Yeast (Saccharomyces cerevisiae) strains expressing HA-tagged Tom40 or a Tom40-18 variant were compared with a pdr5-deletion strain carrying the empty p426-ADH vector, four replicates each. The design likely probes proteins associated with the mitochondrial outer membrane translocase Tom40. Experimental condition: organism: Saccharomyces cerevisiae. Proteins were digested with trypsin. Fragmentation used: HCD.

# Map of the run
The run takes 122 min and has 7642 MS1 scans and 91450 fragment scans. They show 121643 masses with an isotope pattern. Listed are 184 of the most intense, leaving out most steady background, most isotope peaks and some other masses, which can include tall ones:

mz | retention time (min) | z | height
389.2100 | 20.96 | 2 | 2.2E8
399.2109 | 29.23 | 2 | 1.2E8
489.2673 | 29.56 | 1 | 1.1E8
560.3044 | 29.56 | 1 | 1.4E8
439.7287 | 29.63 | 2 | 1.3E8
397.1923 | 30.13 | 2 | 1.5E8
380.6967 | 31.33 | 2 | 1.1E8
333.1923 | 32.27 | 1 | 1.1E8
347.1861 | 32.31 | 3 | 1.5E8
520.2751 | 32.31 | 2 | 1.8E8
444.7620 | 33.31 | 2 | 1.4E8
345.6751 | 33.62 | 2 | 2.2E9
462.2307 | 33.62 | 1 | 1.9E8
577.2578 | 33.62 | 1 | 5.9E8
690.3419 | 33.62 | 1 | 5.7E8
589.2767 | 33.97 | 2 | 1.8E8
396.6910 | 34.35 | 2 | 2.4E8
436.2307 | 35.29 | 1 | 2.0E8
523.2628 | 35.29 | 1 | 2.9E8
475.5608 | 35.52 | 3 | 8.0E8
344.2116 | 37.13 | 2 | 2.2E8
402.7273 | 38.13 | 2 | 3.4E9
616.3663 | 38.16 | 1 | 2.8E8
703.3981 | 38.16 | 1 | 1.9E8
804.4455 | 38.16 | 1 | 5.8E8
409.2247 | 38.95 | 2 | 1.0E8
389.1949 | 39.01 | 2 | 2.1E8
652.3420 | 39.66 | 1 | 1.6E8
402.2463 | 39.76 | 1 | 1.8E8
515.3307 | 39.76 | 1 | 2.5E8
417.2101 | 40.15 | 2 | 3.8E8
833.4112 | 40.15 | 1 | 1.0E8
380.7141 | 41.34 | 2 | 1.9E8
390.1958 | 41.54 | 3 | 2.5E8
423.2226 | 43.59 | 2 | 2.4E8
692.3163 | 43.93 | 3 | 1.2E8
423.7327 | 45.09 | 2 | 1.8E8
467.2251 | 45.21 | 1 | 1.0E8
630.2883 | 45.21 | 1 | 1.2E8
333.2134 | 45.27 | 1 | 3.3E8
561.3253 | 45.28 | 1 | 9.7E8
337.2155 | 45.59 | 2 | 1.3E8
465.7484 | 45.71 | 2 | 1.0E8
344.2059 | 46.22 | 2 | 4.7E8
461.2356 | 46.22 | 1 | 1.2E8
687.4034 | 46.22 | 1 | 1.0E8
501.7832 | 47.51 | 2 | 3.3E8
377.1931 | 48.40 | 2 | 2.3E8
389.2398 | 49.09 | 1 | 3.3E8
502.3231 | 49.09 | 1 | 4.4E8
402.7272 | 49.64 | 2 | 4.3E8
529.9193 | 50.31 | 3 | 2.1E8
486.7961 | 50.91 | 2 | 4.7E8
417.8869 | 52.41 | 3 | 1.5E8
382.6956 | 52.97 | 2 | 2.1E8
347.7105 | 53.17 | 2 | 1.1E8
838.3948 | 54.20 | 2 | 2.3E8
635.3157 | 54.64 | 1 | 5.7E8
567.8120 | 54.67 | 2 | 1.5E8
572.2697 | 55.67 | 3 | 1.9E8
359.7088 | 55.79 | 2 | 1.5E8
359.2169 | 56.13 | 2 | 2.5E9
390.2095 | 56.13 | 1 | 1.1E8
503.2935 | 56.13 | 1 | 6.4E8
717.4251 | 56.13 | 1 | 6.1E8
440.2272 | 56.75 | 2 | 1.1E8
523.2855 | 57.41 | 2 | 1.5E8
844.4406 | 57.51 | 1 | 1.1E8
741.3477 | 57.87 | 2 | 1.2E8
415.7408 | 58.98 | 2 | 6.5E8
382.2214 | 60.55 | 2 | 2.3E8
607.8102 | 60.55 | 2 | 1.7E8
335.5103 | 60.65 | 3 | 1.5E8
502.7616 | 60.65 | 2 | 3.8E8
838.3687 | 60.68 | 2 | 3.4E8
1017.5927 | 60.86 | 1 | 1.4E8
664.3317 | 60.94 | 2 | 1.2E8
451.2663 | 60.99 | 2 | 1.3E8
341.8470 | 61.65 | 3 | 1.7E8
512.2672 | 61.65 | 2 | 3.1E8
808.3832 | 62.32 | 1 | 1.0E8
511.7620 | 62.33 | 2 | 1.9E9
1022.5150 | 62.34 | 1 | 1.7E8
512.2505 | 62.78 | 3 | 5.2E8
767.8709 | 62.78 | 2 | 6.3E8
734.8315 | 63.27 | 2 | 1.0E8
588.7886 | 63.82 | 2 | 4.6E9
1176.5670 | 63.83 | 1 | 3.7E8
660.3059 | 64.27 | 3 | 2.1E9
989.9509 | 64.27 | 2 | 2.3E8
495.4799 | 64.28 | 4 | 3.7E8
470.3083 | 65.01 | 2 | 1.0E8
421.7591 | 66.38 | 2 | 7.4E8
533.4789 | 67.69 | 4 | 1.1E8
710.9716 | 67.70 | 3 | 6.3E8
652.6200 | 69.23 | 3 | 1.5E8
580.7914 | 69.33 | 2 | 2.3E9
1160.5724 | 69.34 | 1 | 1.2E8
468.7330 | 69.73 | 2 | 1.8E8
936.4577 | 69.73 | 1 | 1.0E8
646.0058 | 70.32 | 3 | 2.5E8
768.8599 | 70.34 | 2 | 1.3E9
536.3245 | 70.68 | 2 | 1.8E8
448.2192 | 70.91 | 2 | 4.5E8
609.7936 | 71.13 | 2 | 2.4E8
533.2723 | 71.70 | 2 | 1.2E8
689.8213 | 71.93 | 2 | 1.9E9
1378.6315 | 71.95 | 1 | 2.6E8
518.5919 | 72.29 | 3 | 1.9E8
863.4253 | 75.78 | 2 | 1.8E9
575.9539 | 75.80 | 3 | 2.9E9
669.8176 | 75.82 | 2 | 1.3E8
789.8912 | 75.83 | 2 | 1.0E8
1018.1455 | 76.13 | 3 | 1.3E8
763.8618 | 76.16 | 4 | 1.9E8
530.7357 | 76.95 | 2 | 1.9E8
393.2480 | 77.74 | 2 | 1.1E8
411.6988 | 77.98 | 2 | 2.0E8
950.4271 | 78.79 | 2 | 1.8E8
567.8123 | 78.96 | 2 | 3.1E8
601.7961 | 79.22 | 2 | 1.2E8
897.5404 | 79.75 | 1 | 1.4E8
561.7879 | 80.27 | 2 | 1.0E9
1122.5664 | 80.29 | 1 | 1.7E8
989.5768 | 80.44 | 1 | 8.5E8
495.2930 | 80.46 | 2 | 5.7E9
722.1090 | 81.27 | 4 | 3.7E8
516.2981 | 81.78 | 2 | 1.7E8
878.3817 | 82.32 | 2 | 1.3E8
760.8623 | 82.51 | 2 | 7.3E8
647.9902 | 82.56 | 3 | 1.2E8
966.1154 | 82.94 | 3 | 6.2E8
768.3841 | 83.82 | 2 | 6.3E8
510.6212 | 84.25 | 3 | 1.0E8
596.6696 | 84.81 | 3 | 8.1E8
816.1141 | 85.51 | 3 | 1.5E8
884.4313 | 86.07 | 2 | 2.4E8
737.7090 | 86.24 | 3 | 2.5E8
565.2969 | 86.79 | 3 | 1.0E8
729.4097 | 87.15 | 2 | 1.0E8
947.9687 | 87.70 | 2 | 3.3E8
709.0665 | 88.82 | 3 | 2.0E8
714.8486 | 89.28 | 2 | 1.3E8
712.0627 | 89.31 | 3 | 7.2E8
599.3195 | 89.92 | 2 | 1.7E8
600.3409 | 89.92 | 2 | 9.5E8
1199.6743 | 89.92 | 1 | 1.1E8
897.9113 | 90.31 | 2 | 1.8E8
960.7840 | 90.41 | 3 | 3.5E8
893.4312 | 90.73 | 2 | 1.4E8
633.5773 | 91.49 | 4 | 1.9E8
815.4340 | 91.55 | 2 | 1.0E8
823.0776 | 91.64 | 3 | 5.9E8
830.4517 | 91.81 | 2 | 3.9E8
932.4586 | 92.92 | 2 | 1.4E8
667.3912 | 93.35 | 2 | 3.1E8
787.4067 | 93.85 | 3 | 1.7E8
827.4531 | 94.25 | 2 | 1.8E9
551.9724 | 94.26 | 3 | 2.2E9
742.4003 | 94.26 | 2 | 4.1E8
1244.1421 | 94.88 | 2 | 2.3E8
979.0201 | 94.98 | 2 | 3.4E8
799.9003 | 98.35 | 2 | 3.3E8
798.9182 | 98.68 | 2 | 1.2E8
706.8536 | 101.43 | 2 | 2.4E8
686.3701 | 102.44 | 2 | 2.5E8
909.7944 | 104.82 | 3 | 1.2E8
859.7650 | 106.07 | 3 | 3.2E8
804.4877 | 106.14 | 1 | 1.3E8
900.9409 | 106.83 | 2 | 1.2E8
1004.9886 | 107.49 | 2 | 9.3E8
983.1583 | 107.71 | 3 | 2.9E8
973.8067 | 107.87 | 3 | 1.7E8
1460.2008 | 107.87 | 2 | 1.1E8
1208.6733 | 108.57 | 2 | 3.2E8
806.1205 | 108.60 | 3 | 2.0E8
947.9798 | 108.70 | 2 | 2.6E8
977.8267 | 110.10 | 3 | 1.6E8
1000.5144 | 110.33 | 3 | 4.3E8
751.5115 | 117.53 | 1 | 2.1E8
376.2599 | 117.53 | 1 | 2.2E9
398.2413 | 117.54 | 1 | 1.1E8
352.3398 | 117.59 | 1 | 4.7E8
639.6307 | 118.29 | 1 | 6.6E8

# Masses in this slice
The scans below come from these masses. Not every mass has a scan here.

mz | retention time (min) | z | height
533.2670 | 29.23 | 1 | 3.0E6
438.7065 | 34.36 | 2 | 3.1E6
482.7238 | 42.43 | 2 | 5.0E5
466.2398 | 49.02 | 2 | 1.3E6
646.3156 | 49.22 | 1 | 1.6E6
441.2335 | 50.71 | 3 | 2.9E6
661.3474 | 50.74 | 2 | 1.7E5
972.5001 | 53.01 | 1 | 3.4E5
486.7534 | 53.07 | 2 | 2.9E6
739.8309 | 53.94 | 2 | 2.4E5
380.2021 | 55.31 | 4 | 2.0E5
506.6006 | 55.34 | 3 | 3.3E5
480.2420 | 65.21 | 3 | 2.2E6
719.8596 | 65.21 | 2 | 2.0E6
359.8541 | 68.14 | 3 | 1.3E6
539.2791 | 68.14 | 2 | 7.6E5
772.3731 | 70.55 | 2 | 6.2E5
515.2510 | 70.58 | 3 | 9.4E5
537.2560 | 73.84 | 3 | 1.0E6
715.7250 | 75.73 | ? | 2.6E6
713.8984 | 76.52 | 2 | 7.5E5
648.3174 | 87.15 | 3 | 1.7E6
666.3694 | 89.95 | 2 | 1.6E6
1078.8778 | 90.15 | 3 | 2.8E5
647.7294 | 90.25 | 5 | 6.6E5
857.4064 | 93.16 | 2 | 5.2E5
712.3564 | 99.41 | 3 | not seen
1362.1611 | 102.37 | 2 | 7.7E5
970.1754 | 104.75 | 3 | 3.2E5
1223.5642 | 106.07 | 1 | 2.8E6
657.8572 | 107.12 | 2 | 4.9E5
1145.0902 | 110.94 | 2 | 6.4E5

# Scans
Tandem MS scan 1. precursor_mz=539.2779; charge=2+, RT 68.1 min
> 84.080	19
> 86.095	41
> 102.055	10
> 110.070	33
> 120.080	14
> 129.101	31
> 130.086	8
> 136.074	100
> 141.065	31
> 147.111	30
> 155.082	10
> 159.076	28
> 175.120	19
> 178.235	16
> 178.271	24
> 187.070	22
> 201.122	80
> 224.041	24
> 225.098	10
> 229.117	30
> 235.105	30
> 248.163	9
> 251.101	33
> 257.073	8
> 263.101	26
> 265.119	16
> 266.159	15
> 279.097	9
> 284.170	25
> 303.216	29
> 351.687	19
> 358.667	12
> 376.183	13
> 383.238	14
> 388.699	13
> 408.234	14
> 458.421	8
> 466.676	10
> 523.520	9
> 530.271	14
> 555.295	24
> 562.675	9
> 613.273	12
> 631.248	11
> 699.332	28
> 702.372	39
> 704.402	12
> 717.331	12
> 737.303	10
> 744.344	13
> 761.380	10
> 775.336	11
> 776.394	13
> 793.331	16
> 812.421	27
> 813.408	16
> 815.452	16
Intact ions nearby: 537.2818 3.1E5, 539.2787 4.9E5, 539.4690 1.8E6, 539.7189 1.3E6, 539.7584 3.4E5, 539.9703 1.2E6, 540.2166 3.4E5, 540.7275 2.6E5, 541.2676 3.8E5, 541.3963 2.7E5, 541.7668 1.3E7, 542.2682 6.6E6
Fragment assignments: 175.120 (y(1) +R); 303.216 (y(2) +K); 555.295 (y(4) +HD); 702.372 (y(5) +F); 351.687 (y(5)^2); 815.452 (y(6) +L); 408.234 (y(6)^2); 263.101 (b(2) +DF); 376.183 (b(3) +L); 775.336 (b(6) +FHD); 235.105 (a(2)); 530.271 (prec-18^2); 84.080 (K-17 immonium); 86.095 (L/I immonium); 110.070 (H immonium); 120.080 (F immonium)
Top hit: DFLFHDKR
Confidence in the match: fairly confident
Runners-up: none in contention

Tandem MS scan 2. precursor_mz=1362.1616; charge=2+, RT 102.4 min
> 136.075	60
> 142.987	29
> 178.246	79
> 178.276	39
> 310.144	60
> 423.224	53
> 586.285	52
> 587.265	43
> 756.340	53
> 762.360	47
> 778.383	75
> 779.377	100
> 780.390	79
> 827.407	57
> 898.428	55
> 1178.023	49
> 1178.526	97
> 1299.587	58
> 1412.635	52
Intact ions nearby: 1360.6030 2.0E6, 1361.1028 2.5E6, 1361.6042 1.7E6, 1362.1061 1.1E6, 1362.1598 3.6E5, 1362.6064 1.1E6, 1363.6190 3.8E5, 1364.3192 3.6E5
Fragment assignments: 756.340 (y(6)); 898.428 (y(8) +AA); 1299.587 (y(12)); 1412.635 (y(13) +L); 136.075 (Y immonium)
Top hit: KLEAAAQDAINWLDASQAASTEEYK
Confidence in the match: tentative
Runners-up: none in contention

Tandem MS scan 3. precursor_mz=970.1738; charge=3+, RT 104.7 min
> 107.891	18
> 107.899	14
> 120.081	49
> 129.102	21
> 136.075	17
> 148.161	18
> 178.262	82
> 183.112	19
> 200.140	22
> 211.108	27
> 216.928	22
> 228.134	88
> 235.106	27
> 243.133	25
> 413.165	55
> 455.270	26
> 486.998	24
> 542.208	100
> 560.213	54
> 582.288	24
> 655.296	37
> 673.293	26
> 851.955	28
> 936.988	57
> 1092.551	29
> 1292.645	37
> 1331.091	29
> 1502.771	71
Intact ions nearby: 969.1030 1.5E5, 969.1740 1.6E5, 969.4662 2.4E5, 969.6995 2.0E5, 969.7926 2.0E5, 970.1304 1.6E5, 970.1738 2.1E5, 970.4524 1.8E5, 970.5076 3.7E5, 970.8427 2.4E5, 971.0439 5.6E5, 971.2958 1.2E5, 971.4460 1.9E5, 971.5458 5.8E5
Fragment assignments: 1092.551 (y(10)); 1292.645 (y(12) +SL); 1502.771 (y(14) +PL); 936.988 (y(18)^2); 228.134 (b(2) +VQ); 455.270 (b(4) +VQ); 129.102 (y(1)-18); 211.108 (b(2)-17); 200.140 (a(2)); 235.106 (FS internal); 120.081 (F immonium); 136.075 (Y immonium)
Top hit: VQVQFSYAIGIAEPLSLHVDTYGTATK
Confidence in the match: tentative
Runners-up: none in contention

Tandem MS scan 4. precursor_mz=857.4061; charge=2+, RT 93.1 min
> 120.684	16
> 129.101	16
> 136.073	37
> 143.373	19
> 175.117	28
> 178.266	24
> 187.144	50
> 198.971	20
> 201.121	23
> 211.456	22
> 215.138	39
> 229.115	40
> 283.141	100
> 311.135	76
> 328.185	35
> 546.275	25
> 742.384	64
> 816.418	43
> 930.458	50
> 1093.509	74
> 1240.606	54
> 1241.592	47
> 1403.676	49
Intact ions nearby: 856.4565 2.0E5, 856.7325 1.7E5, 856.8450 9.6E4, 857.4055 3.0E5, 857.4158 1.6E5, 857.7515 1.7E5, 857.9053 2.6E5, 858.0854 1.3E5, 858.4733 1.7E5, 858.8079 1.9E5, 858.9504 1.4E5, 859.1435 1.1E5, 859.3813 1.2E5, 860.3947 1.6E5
Fragment assignments: 175.117 (y(1) +R); 816.418 (y(7)); 930.458 (y(8) +N); 1093.509 (y(9) +Y); 1240.606 (y(10) +F); 1403.676 (y(11) +Y); 311.135 (b(2) +YF); 283.141 (a(2)); 136.073 (Y immonium)
Top hit: YFYFYNTGLQNQR
Confidence in the match: fairly confident
Runners-up: none in contention

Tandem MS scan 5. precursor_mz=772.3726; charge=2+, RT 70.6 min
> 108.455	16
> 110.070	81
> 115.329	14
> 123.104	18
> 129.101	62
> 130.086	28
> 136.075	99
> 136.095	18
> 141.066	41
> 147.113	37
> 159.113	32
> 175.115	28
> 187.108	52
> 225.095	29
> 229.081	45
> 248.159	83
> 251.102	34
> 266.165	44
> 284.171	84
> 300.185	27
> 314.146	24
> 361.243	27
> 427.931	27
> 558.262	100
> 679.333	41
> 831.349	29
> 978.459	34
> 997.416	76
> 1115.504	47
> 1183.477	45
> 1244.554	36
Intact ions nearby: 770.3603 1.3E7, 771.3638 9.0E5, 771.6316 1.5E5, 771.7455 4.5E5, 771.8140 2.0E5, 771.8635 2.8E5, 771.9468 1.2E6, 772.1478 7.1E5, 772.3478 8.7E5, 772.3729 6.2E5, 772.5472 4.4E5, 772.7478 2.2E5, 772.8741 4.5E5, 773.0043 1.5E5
Fragment assignments: 147.113 (y(1) +K); 248.159 (y(2) +T); 361.243 (y(3) +I); 978.459 (y(8)); 1115.504 (y(9) +H); 558.262 (y(9)^2); 1244.554 (y(10) +E); 679.333 (y(11)^2 +I); 187.108 (b(2) +SV); 997.416 (b(9)); 129.101 (y(1)-18); 130.086 (y(1)-17); 159.113 (a(2)); 110.070 (H immonium)
Top hit: SVIEHDSDNWITK
Confidence in the match: confident
Runners-up: none in contention

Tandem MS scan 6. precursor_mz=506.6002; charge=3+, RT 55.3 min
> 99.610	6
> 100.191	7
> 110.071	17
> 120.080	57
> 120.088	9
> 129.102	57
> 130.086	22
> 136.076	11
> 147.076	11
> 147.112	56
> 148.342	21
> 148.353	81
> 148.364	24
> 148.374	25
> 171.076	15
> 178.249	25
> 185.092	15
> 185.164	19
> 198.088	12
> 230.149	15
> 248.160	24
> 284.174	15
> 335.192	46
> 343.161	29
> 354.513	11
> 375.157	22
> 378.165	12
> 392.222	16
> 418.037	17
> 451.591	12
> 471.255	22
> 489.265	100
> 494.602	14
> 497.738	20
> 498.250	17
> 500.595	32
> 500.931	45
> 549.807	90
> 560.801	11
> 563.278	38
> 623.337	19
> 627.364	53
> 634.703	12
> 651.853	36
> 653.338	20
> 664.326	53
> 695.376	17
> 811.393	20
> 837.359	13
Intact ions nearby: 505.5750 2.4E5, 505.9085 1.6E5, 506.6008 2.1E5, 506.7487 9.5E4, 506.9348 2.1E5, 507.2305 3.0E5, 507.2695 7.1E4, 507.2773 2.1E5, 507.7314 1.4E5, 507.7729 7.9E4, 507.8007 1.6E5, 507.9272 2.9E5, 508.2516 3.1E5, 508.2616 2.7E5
Fragment assignments: 147.112 (y(1) +K); 284.174 (y(2) +H); 627.364 (y(5) +PVF); 549.807 (y(10)^2); 623.337 (y(11)^2 +F); 651.853 (y(12)^2 +G); 695.376 (y(13)^2 +S); 129.102 (y(1)-18); 130.086 (y(1)-17); 198.088 (b(2)-18); 500.595 (prec-18^3); 500.931 (prec-17^3); 110.071 (H immonium); 120.080 (F immonium)
Top hit: QSGFGGQTKPVFHK
Confidence in the match: confident
Runners-up: none in contention

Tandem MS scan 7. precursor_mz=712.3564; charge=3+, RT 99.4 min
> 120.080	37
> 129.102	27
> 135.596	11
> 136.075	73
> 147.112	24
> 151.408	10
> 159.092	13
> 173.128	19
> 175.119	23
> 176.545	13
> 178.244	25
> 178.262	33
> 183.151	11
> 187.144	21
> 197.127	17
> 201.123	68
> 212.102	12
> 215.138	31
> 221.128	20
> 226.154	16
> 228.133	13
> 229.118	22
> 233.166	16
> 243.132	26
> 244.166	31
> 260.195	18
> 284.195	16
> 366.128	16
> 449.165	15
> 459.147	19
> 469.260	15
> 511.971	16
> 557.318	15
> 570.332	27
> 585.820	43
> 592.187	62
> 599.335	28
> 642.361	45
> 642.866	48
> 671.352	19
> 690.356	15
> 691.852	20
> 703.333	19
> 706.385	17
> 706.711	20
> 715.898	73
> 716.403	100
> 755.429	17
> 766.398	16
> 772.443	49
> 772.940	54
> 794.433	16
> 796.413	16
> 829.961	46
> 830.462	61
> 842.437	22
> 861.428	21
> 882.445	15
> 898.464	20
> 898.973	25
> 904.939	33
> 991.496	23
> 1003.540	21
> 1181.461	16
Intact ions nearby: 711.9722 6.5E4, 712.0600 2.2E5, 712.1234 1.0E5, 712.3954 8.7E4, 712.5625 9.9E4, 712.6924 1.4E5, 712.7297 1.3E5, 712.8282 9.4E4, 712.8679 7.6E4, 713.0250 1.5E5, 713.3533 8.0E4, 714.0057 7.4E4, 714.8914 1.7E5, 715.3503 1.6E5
Fragment assignments: 147.112 (y(1) +K); 260.195 (y(2) +I); 557.318 (y(10)^2); 585.820 (y(11)^2 +G); 642.361 (y(12)^2 +L); 715.898 (y(13)^2 +F); 772.443 (y(14)^2 +L); 829.961 (y(15)^2 +D); 592.187 (b(5)); 129.102 (y(1)-18); 201.123 (y(4)-17^2); 459.147 (b(4)-18); 228.133 (LGG internal); 366.128 (DSY internal); 120.080 (F immonium); 136.075 (Y immonium); 642.866 (y(12)^2+i); 716.403 (y(13)^2+i); 772.940 (y(14)^2+i); 830.462 (y(15)^2+i)
Top hit: (pyro)-QDSYDLFLGGFRPHTASIK
Confidence in the match: fairly confident
Runners-up: none in contention

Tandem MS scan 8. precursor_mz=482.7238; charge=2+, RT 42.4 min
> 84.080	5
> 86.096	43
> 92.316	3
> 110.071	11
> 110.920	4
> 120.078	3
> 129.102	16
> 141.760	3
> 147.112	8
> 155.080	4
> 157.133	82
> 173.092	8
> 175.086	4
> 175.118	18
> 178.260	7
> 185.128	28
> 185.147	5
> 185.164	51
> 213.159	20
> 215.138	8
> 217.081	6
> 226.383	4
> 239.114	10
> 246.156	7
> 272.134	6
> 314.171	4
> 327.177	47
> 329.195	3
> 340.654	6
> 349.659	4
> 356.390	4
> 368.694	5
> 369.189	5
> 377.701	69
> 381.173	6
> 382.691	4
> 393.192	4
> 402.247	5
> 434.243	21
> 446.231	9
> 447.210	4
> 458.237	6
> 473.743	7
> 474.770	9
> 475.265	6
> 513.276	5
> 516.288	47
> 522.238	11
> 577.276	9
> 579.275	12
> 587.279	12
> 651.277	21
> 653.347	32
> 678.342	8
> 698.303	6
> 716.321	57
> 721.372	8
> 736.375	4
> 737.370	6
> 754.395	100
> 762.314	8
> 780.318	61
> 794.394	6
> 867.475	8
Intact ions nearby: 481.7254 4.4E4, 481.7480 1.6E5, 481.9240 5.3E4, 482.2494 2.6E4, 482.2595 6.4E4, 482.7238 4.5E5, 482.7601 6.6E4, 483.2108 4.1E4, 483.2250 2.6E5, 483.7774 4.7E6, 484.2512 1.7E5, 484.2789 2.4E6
Fragment assignments: 175.118 (y(1) +R); 246.156 (y(2) +A); 393.192 (y(3) +M(ox)); 522.238 (y(4) +E); 651.277 (y(5) +E); 780.318 (y(6) +E); 447.210 (y(7)^2 +I); 185.128 (b(2) +AI); 314.171 (b(3) +E); 329.195 (y(3)-64); 458.237 (y(4)-64); 587.279 (y(5)-64); 716.321 (y(6)-64); 762.314 (y(6)-18); 157.133 (a(2)); 86.096 (L/I immonium)
Top hit: AIEEEM(ox)AR
Confidence in the match: confident
Runners-up: none in contention

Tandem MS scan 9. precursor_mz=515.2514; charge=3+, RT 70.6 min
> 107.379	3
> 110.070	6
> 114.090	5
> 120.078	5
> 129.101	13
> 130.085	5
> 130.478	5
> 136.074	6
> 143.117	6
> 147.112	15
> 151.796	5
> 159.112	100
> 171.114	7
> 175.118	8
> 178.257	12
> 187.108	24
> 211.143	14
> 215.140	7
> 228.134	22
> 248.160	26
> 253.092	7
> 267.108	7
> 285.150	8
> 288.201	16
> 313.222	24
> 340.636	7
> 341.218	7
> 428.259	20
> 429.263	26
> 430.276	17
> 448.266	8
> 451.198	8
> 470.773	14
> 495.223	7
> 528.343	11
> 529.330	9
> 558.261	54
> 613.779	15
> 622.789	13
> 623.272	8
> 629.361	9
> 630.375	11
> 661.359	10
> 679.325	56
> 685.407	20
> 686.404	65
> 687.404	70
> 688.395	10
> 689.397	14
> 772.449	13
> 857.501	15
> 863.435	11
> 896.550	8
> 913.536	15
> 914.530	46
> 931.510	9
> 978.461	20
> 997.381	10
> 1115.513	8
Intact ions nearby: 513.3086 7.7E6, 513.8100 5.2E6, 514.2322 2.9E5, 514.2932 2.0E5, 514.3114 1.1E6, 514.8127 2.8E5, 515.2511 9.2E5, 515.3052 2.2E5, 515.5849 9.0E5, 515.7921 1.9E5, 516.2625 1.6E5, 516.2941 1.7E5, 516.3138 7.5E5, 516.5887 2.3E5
Same neutral mass as scan 5, in a different charge state and at about the same time. Shared peaks include scan 5's b(2), y(1), y(2), y(8), y(9), y(9)^2 and y(11)^2.
Fragment assignments: 147.112 (y(1) +K); 248.160 (y(2) +T); 661.359 (y(5) +NWI); 863.435 (y(7) +SD); 978.461 (y(8) +D); 1115.513 (y(9) +H); 558.261 (y(9)^2); 622.789 (y(10)^2 +E); 679.325 (y(11)^2 +I); 187.108 (b(2) +SV); 129.101 (y(1)-18); 130.085 (y(1)-17); 613.779 (y(10)-18^2); 159.112 (a(2)); 495.223 (IEHD internal); 110.070 (H immonium)
Top hit: SVIEHDSDNWITK
Confidence in the match: confident
Runners-up: none in contention

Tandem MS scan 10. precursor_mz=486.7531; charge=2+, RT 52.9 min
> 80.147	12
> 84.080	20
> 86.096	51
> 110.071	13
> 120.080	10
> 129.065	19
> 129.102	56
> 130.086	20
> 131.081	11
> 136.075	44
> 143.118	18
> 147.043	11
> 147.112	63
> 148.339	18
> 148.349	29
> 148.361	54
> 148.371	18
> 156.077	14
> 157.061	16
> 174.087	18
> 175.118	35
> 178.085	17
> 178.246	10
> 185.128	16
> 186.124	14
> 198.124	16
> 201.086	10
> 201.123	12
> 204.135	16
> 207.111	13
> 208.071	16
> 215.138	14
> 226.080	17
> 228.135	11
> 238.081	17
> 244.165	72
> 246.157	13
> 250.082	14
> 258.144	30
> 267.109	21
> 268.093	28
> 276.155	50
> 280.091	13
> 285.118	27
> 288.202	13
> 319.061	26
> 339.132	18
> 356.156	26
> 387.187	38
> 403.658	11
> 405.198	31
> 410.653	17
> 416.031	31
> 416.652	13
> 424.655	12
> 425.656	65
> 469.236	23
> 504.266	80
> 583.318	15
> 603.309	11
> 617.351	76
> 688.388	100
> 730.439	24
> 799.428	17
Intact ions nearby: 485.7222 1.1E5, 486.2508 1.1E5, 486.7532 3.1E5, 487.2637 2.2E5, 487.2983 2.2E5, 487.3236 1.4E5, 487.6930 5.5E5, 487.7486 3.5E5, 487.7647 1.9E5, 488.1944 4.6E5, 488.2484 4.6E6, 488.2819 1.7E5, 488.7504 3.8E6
Fragment assignments: 147.112 (y(1) +K); 276.155 (y(2) +E); 405.198 (y(3) +E); 504.266 (y(4) +V); 617.351 (y(5) +I); 688.388 (y(6) +A); 157.061 (b(1) +(ac)-N); 285.118 (b(2) +Q); 356.156 (b(3) +A); 469.236 (b(4) +I); 129.102 (y(1)-18); 130.086 (y(1)-17); 258.144 (y(2)-18); 387.187 (y(3)-18); 799.428 (y(7)-17); 267.109 (b(2)-18); 268.093 (b(2)-17); 339.132 (b(3)-17); 129.065 (a(1)); 185.128 (AI internal); 84.080 (K-17 immonium); 86.096 (L/I immonium)
Top hit: (ac)-NQAIVEEK
Confidence in the match: fairly confident
Runners-up: none in contention

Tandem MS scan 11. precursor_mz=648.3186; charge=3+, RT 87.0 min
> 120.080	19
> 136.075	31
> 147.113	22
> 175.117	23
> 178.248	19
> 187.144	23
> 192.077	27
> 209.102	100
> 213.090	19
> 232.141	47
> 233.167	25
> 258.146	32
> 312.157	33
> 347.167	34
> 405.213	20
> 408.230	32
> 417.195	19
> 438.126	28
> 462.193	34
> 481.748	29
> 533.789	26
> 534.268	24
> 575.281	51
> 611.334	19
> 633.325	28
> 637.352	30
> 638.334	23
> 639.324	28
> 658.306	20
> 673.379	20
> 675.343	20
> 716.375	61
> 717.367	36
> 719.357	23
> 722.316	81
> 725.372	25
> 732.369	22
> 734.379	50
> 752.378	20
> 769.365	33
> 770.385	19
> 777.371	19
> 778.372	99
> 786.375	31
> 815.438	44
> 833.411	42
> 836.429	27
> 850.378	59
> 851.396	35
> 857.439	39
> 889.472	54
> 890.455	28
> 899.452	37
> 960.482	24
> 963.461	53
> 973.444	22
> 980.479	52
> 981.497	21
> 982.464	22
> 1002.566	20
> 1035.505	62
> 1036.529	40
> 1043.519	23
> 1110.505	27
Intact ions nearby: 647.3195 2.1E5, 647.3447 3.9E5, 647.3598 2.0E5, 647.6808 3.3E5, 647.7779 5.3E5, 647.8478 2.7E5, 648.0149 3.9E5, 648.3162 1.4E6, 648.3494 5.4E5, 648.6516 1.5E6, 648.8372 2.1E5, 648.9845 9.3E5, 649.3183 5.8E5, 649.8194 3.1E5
Fragment assignments: 175.117 (y(1) +R); 232.141 (y(2) +G); 347.167 (y(3) +D); 462.193 (y(4) +D); 575.281 (y(5) +L); 722.316 (y(6) +M(ox)); 850.378 (y(7) +Q); 963.461 (y(8) +L); 1110.505 (y(9) +M(ox)); 209.102 (b(2) +AH); 633.325 (b(6)); 734.379 (b(7) +T); 980.479 (b(9) +VM(ox)); 786.375 (y(7)-64); 899.452 (y(8)-64); 716.375 (b(7)-18); 815.438 (b(8)-18); 408.230 (b(8)-18^2); 481.748 (b(9)-18^2); 732.369 (b(13)-18^2); 312.157 (PDV internal)
Top hit: AHPDVLTVM(ox)LQM(ox)LDDGR
Confidence in the match: confident
Runners-up: none in contention

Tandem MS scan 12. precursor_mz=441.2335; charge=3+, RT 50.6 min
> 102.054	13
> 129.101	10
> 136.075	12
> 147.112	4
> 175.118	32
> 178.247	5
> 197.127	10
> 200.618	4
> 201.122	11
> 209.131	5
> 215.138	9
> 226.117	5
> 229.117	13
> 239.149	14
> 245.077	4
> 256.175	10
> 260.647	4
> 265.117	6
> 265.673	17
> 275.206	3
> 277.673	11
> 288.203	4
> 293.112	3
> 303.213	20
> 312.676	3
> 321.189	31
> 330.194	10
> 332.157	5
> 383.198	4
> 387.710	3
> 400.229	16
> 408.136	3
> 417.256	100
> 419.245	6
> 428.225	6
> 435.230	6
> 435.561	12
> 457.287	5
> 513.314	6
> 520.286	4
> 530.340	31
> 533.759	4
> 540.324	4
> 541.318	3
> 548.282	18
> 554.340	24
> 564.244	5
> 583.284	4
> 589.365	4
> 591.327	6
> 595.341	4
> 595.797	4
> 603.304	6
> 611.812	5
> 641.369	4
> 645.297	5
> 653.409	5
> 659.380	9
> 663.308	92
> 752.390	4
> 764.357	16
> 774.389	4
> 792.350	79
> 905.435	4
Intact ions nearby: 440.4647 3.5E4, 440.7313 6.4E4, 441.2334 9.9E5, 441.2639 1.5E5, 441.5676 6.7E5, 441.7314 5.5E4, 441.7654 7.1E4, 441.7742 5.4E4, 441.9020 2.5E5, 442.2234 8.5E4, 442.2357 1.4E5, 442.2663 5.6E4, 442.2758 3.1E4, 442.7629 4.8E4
Fragment assignments: 175.118 (y(1) +R); 303.213 (y(2) +K); 417.256 (y(3) +N); 209.131 (y(3)^2); 530.340 (y(4) +I); 265.673 (y(4)^2); 659.380 (y(5) +E); 330.194 (y(5)^2); 387.710 (y(6)^2 +D); 533.759 (y(8)^2 +YE); 611.812 (y(9)^2 +R); 256.175 (b(2) +VR); 548.282 (b(4) +YE); 663.308 (b(5) +D); 332.157 (b(5)^2); 792.350 (b(6) +E); 905.435 (b(7) +I); 400.229 (y(3)-17); 200.618 (y(3)-17^2); 513.314 (y(4)-17); 641.369 (y(5)-18); 321.189 (y(5)-18^2); 603.304 (y(9)-17^2); 239.149 (b(2)-17); 645.297 (b(5)-18); 520.286 (a(4)); 764.357 (a(6)); 435.230 (prec-18^3); 435.561 (prec-17^3); 245.077 (ED internal); 265.117 (YE-28 internal); 293.112 (YE internal); 408.136 (YED internal); 102.054 (E immonium); 136.075 (Y immonium)
Top hit: VRYEDEINKR
Confidence in the match: confident
Runners-up: none in contention

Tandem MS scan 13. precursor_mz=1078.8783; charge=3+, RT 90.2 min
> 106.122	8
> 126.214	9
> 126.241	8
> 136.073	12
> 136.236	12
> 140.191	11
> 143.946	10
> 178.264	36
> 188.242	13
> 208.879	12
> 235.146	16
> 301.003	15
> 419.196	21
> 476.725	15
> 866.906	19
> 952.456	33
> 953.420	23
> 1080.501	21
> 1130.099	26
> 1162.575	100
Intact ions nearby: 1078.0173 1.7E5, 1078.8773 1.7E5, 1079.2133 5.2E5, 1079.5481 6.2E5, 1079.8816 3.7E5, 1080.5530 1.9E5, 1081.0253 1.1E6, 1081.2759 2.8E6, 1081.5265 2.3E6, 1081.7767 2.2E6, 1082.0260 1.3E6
Fragment assignments: 419.196 (y(3) +EDR); 952.456 (y(8)); 476.725 (y(8)^2); 1162.575 (y(10) +PL); 866.906 (b(15)^2); 235.146 (a(2)); 136.073 (Y immonium)
Top hit: YVDQLNEDPHTHGIIVQLPLPAHLDEDR
Confidence in the match: tentative
Runners-up: none in contention

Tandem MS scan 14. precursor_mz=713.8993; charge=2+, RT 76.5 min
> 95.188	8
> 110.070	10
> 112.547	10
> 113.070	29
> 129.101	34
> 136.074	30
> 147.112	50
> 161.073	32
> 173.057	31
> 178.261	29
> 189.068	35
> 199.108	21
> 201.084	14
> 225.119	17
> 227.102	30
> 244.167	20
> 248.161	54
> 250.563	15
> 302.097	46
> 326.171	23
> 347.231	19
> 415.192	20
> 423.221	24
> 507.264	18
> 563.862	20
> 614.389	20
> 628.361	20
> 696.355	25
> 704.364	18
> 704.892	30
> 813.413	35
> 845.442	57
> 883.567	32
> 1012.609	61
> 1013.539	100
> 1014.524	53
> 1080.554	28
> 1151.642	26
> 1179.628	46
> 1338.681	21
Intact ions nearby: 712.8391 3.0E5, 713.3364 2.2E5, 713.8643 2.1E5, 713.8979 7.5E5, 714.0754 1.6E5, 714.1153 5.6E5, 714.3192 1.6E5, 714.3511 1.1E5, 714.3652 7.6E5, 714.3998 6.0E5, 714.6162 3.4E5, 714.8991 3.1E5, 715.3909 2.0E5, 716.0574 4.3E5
Fragment assignments: 147.112 (y(1) +K); 248.161 (y(2) +T); 347.231 (y(3) +V); 614.389 (y(6) +PGI); 883.567 (y(8) +IR); 1012.609 (y(9) +E); 173.057 (b(2) +GD); 302.097 (b(3) +E); 813.413 (b(7)); 1080.554 (b(10) +PGI); 1179.628 (b(11) +V); 129.101 (y(1)-18); 1151.642 (a(11)); 704.892 (prec-18^2)
Top hit: GDEIEIRPGIVTK
Confidence in the match: confident
Runners-up: none in contention

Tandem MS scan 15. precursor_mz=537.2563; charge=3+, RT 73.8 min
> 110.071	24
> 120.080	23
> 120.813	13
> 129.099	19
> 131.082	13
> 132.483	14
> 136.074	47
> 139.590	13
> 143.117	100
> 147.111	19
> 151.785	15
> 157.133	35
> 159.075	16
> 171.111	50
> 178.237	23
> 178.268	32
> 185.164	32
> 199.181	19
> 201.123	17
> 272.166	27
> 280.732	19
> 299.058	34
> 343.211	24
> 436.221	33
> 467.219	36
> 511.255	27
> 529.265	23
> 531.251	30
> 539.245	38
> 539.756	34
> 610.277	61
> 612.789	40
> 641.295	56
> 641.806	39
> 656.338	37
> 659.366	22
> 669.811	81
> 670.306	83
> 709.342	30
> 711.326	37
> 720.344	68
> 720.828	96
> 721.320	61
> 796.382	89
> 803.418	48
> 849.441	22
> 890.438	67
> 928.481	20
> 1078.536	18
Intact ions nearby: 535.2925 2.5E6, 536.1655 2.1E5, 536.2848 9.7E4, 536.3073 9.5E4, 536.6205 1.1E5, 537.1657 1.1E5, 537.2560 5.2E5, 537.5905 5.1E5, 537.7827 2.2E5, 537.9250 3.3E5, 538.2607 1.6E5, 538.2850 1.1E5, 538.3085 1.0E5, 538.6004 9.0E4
Fragment assignments: 610.277 (y(5)); 709.342 (y(6) +V); 796.382 (y(7) +S); 467.219 (y(8)^2 +H); 539.245 (y(10)^2 +GS); 612.789 (y(11)^2 +F); 641.295 (y(12)^2 +G); 669.811 (y(13)^2 +G); 171.111 (b(2) +GL); 711.326 (y(14)-18^2); 143.117 (a(2)); 531.251 (prec-18^3); 110.071 (H immonium); 120.080 (F immonium)
Top hit: GLTGGFGSHSVC[+71.0371]GGFR
Confidence in the match: fairly confident
Runners-up: none in contention

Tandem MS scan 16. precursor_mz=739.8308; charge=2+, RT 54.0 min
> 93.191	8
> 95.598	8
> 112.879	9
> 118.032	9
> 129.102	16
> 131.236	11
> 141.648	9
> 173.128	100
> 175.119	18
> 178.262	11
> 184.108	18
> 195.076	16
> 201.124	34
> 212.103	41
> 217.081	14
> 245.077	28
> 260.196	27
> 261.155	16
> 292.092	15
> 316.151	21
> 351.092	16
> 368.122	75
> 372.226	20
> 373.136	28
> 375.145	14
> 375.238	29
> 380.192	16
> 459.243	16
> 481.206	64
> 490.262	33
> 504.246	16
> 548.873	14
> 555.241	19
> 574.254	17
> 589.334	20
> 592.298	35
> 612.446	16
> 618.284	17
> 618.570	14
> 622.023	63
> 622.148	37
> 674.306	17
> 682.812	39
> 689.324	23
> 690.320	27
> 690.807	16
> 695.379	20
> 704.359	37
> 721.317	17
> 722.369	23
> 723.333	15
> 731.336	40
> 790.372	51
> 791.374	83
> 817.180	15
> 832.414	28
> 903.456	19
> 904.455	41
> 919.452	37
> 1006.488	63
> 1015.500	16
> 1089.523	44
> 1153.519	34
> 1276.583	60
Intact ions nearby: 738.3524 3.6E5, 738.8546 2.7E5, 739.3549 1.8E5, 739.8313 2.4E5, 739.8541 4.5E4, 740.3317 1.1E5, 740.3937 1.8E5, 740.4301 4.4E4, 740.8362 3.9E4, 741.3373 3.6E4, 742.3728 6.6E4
Fragment assignments: 175.119 (y(1) +R); 375.238 (y(3) +LS); 490.262 (y(4) +D); 589.334 (y(5) +V); 704.359 (y(6) +D); 832.414 (y(7) +Q); 919.452 (y(8) +S); 1006.488 (y(9) +S); 1153.519 (y(10) +M(ox)); 682.812 (y(12)^2 +PN); 212.103 (b(2) +NP); 1089.523 (y(10)-64); 674.306 (y(12)-17^2); 195.076 (b(2)-17); 184.108 (a(2))
Top hit: NPNM(ox)SSQDVDLSR
Confidence in the match: confident
Runners-up: none in contention
Further peaks fit a co-eluting peptide: TVDEQITANENNK/2 at m/z 738.35, with 201.124 (b(2)); 261.155 (y(2)); 316.151 (b(3)); 504.246 (y(4)); 618.284 (y(5)); 689.324 (y(6)); 790.372 (y(7)); 903.456 (y(8))

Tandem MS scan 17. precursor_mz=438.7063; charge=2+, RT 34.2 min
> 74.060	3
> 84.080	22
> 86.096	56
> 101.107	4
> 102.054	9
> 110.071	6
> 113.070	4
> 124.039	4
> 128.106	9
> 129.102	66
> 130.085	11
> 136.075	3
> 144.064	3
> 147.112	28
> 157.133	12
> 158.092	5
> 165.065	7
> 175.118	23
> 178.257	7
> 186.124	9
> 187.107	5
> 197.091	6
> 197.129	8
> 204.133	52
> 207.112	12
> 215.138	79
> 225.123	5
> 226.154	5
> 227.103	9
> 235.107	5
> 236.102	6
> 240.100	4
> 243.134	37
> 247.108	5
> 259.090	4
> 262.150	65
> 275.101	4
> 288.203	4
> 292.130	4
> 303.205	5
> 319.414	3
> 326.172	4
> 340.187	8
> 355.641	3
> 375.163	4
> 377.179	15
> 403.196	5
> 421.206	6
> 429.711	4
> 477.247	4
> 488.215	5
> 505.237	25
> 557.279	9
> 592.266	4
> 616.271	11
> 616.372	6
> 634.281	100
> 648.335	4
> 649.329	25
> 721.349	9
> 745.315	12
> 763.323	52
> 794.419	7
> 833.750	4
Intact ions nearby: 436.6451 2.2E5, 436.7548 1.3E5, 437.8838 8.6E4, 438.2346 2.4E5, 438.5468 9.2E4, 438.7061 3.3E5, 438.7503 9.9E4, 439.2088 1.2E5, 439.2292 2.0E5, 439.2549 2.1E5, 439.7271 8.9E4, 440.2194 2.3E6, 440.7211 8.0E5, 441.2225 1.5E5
Fragment assignments: 175.118 (y(1) +R); 262.150 (y(2) +S); 377.179 (y(3) +D); 505.237 (y(4) +Q); 634.281 (y(5) +E); 763.323 (y(6) +E); 243.134 (b(2) +LE); 158.092 (y(1)-17); 488.215 (y(4)-17); 616.271 (y(5)-18); 745.315 (y(6)-18); 225.123 (b(2)-18); 215.138 (a(2)); 259.090 (EE internal); 86.096 (L/I immonium); 102.054 (E immonium)
Top hit: LEEQDSR
Confidence in the match: confident
Runners-up: none in contention

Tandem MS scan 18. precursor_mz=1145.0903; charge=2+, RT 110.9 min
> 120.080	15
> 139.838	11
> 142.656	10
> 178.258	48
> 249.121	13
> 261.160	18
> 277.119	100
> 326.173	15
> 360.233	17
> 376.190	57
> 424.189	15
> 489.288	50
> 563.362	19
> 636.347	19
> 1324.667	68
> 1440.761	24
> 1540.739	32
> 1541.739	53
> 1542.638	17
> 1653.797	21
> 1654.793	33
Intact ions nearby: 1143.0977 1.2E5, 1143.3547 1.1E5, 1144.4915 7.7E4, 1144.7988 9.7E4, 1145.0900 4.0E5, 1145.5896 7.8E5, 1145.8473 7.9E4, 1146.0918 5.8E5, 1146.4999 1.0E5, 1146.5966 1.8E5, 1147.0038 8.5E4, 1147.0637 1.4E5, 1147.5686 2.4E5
Fragment assignments: 1324.667 (y(11)); 1540.739 (y(13) +TD); 277.119 (b(2) +FE); 376.190 (b(3) +V); 636.347 (b(5) +LF); 1653.797 (b(14)); 249.121 (a(2)); 261.160 (LF internal); 326.173 (DPI internal); 120.080 (F immonium); 1541.739 (y(13)+i); 1654.793 (b(14)+i)
Top hit: FEVLFLTDPIDEYAFTQLK
Confidence in the match: fairly confident
Runners-up: none in contention

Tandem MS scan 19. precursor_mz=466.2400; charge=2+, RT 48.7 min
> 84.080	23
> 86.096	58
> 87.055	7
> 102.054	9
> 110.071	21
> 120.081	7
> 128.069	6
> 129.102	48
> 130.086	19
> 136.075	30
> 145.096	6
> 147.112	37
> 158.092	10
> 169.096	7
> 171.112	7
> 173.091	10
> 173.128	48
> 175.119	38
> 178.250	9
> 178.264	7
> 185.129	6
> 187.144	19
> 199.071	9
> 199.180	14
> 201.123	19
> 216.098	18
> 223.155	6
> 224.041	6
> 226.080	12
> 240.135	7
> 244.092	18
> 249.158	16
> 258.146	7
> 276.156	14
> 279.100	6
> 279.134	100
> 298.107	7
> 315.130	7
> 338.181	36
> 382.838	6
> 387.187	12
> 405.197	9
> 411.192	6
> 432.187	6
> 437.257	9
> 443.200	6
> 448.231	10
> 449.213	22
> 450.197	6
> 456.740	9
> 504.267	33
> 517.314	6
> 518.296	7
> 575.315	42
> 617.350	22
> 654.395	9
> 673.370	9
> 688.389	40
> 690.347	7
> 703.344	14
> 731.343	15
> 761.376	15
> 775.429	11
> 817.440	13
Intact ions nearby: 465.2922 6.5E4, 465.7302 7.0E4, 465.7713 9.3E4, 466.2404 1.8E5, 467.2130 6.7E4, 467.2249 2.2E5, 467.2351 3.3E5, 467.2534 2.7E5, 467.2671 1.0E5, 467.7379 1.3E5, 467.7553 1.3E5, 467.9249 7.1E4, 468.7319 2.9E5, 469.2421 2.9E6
Relative to scan 10, this peptide measures about 41.03 Da lighter. Shared peaks include scan 10's y(1), y(2), y(3), y(4), y(5) and y(6). Shifted by that mass: that scan's b(2) to 244.092, b(3) to 315.130.
Fragment assignments: 147.112 (y(1) +K); 276.156 (y(2) +E); 405.197 (y(3) +E); 504.267 (y(4) +V); 617.350 (y(5) +I); 688.389 (y(6) +A); 817.440 (y(7) +Q(deam)); 244.092 (b(2) +NQ(deam)); 315.130 (b(3) +A); 129.102 (y(1)-18); 130.086 (y(1)-17); 258.146 (y(2)-18); 387.187 (y(3)-18); 226.080 (b(2)-18); 298.107 (b(3)-17); 411.192 (b(4)-17); 87.055 (a(1)); 216.098 (a(2)); 84.080 (K-17 immonium); 86.096 (L/I immonium); 102.054 (E immonium)
Top hit: NQ(deam)AIVEEK
Confidence in the match: tentative
Runners-up: N(deam)QAIVEEK (tentative)
Same sequence; the site is what is uncertain.

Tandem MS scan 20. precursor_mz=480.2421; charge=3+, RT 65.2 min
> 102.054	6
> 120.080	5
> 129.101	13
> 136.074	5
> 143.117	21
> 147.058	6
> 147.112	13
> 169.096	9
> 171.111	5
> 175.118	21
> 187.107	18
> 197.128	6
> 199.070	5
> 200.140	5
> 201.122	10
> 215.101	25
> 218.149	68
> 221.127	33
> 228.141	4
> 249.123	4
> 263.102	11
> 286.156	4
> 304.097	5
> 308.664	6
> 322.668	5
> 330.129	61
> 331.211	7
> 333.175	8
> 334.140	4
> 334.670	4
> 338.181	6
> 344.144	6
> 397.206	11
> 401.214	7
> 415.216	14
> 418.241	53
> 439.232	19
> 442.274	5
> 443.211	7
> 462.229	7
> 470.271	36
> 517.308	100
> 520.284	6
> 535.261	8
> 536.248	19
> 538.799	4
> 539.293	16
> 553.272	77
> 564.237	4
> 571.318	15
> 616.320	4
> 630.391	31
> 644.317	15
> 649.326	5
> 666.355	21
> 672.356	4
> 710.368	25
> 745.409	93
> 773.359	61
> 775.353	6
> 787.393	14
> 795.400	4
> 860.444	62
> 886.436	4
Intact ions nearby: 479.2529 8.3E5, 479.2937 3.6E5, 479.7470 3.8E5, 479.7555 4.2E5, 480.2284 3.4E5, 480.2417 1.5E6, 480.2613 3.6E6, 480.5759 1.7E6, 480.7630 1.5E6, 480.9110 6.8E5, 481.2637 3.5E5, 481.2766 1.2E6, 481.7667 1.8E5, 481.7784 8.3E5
Fragment assignments: 175.118 (y(1) +R); 338.181 (y(2) +Y); 439.232 (y(3) +T); 553.272 (y(4) +N); 666.355 (y(5) +I); 795.400 (y(6) +E); 470.271 (b(4)); 644.317 (b(5) +C[+71.0371]); 773.359 (b(6) +E); 886.436 (b(7) +I); 535.261 (y(4)-18); 536.248 (y(4)-17); 649.326 (y(5)-17); 442.274 (a(4)); 616.320 (a(5)); 102.054 (E immonium); 136.074 (Y immonium)
Top hit: ARLEC[+71.0371]EINTYR
Confidence in the match: fairly confident
Runners-up: none in contention

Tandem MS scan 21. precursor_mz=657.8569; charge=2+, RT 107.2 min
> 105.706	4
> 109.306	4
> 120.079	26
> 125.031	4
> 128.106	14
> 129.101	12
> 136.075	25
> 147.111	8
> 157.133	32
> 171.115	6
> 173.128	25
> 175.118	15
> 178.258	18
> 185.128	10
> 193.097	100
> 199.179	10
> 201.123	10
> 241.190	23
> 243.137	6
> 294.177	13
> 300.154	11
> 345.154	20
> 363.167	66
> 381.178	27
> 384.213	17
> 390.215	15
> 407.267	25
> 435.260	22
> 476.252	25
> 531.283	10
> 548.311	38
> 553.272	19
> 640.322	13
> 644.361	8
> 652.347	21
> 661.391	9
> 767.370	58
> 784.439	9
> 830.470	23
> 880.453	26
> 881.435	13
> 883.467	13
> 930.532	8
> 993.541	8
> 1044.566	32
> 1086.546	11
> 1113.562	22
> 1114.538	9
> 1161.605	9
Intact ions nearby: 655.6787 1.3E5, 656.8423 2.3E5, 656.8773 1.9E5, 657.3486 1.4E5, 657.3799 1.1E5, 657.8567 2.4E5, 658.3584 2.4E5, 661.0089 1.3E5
Fragment assignments: 175.118 (y(1) +R); 390.215 (y(3) +SQ); 553.272 (y(4) +Y); 652.347 (y(5) +V); 767.370 (y(6) +D); 880.453 (y(7) +L); 993.541 (y(8) +L); 435.260 (b(4)); 294.177 (a(3)); 407.267 (a(4)); 136.075 (Y immonium)
Top hit: (pyro)-QPILLDVYSQR
Confidence in the match: confident
Runners-up: none in contention

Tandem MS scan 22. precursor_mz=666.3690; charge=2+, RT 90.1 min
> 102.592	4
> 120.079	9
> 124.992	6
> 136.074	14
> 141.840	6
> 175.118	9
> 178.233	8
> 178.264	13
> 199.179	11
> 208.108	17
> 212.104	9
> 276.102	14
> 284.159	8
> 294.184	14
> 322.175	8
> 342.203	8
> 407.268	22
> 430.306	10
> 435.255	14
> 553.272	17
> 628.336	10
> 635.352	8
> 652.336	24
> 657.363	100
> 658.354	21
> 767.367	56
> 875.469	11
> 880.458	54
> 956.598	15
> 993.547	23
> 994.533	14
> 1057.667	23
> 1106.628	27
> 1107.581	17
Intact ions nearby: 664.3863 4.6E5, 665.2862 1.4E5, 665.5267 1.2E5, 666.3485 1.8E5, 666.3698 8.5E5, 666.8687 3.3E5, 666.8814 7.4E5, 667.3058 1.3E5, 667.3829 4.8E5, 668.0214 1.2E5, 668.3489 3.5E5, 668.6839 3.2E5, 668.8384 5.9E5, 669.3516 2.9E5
Relative to scan 21, this peptide measures about 17.02 Da heavier. The peaks in common include scan 21's y(1), y(4), y(5), y(6), y(7) and y(8).
Fragment assignments: 175.118 (y(1) +R); 553.272 (y(4) +YSQ); 652.336 (y(5) +V); 767.367 (y(6) +D); 880.458 (y(7) +L); 993.547 (y(8) +L); 1106.628 (y(9) +I); 208.108 (b(2)-18); 322.175 (b(3)-17); 435.255 (b(4)-17); 657.363 (prec-18^2); 342.203 (LLD internal); 136.074 (Y immonium)
Top hit: QPILLDVYSQR
Confidence in the match: confident
Runners-up: none in contention

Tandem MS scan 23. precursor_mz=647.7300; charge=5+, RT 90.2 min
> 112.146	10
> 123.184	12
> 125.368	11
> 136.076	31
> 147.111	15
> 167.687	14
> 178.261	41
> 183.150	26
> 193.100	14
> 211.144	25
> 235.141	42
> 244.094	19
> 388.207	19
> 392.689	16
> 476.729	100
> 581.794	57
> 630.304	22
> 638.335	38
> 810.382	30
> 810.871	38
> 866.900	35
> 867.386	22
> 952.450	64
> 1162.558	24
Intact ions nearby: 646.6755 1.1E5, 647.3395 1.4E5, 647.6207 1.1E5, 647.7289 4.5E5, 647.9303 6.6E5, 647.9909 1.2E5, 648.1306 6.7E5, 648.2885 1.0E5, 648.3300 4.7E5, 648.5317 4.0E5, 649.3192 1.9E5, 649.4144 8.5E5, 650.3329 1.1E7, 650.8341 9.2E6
Fragment assignments: 392.689 (y(6)^2); 952.450 (y(8) +PA); 476.729 (y(8)^2); 581.794 (y(10)^2 +PL); 388.207 (y(10)^3); 638.335 (y(11)^2 +L); 810.382 (b(14)^2); 235.141 (a(2)); 183.150 (LP-28 internal); 211.144 (LP internal); 244.094 (DQ internal); 136.076 (Y immonium)
Top hit: YVDQLNEDPHTHGIIVQLPLPAHLDEDR
Confidence in the match: tentative
Runners-up: none in contention

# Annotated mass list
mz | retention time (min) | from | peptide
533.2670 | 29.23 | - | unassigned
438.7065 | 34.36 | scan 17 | LEEQDSR
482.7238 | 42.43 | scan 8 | AIEEEM(ox)AR
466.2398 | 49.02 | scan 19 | NQ(deam)AIVEEK (site uncertain)
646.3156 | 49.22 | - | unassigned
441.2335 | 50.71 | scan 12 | VRYEDEINKR
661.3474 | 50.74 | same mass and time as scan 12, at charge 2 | VRYEDEINKR
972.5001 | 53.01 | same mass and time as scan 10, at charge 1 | (ac)-NQAIVEEK
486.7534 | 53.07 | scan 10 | (ac)-NQAIVEEK
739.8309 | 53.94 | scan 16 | NPNM(ox)SSQDVDLSR
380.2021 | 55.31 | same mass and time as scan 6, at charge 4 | QSGFGGQTKPVFHK
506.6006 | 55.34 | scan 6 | QSGFGGQTKPVFHK
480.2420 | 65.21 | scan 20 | ARLEC[+71.0371]EINTYR
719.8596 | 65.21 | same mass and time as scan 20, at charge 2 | ARLEC[+71.0371]EINTYR
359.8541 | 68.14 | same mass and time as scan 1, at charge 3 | DFLFHDKR
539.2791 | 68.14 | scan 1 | DFLFHDKR
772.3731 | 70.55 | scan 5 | SVIEHDSDNWITK
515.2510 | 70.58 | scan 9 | SVIEHDSDNWITK
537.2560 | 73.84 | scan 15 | GLTGGFGSHSVC[+71.0371]GGFR
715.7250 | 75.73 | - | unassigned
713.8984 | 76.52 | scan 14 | GDEIEIRPGIVTK
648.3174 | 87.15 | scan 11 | AHPDVLTVM(ox)LQM(ox)LDDGR
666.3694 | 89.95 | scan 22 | QPILLDVYSQR
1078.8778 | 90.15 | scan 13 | YVDQLNEDPHTHGIIVQLPLPAHLDEDR (uncertain)
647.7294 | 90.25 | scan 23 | YVDQLNEDPHTHGIIVQLPLPAHLDEDR (uncertain)
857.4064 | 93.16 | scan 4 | YFYFYNTGLQNQR
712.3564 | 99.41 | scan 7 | (pyro)-QDSYDLFLGGFRPHTASIK
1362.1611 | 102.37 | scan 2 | KLEAAAQDAINWLDASQAASTEEYK (uncertain)
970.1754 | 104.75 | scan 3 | VQVQFSYAIGIAEPLSLHVDTYGTATK (uncertain)
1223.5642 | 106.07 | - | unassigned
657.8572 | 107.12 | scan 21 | (pyro)-QPILLDVYSQR
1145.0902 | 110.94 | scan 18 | FEVLFLTDPIDEYAFTQLK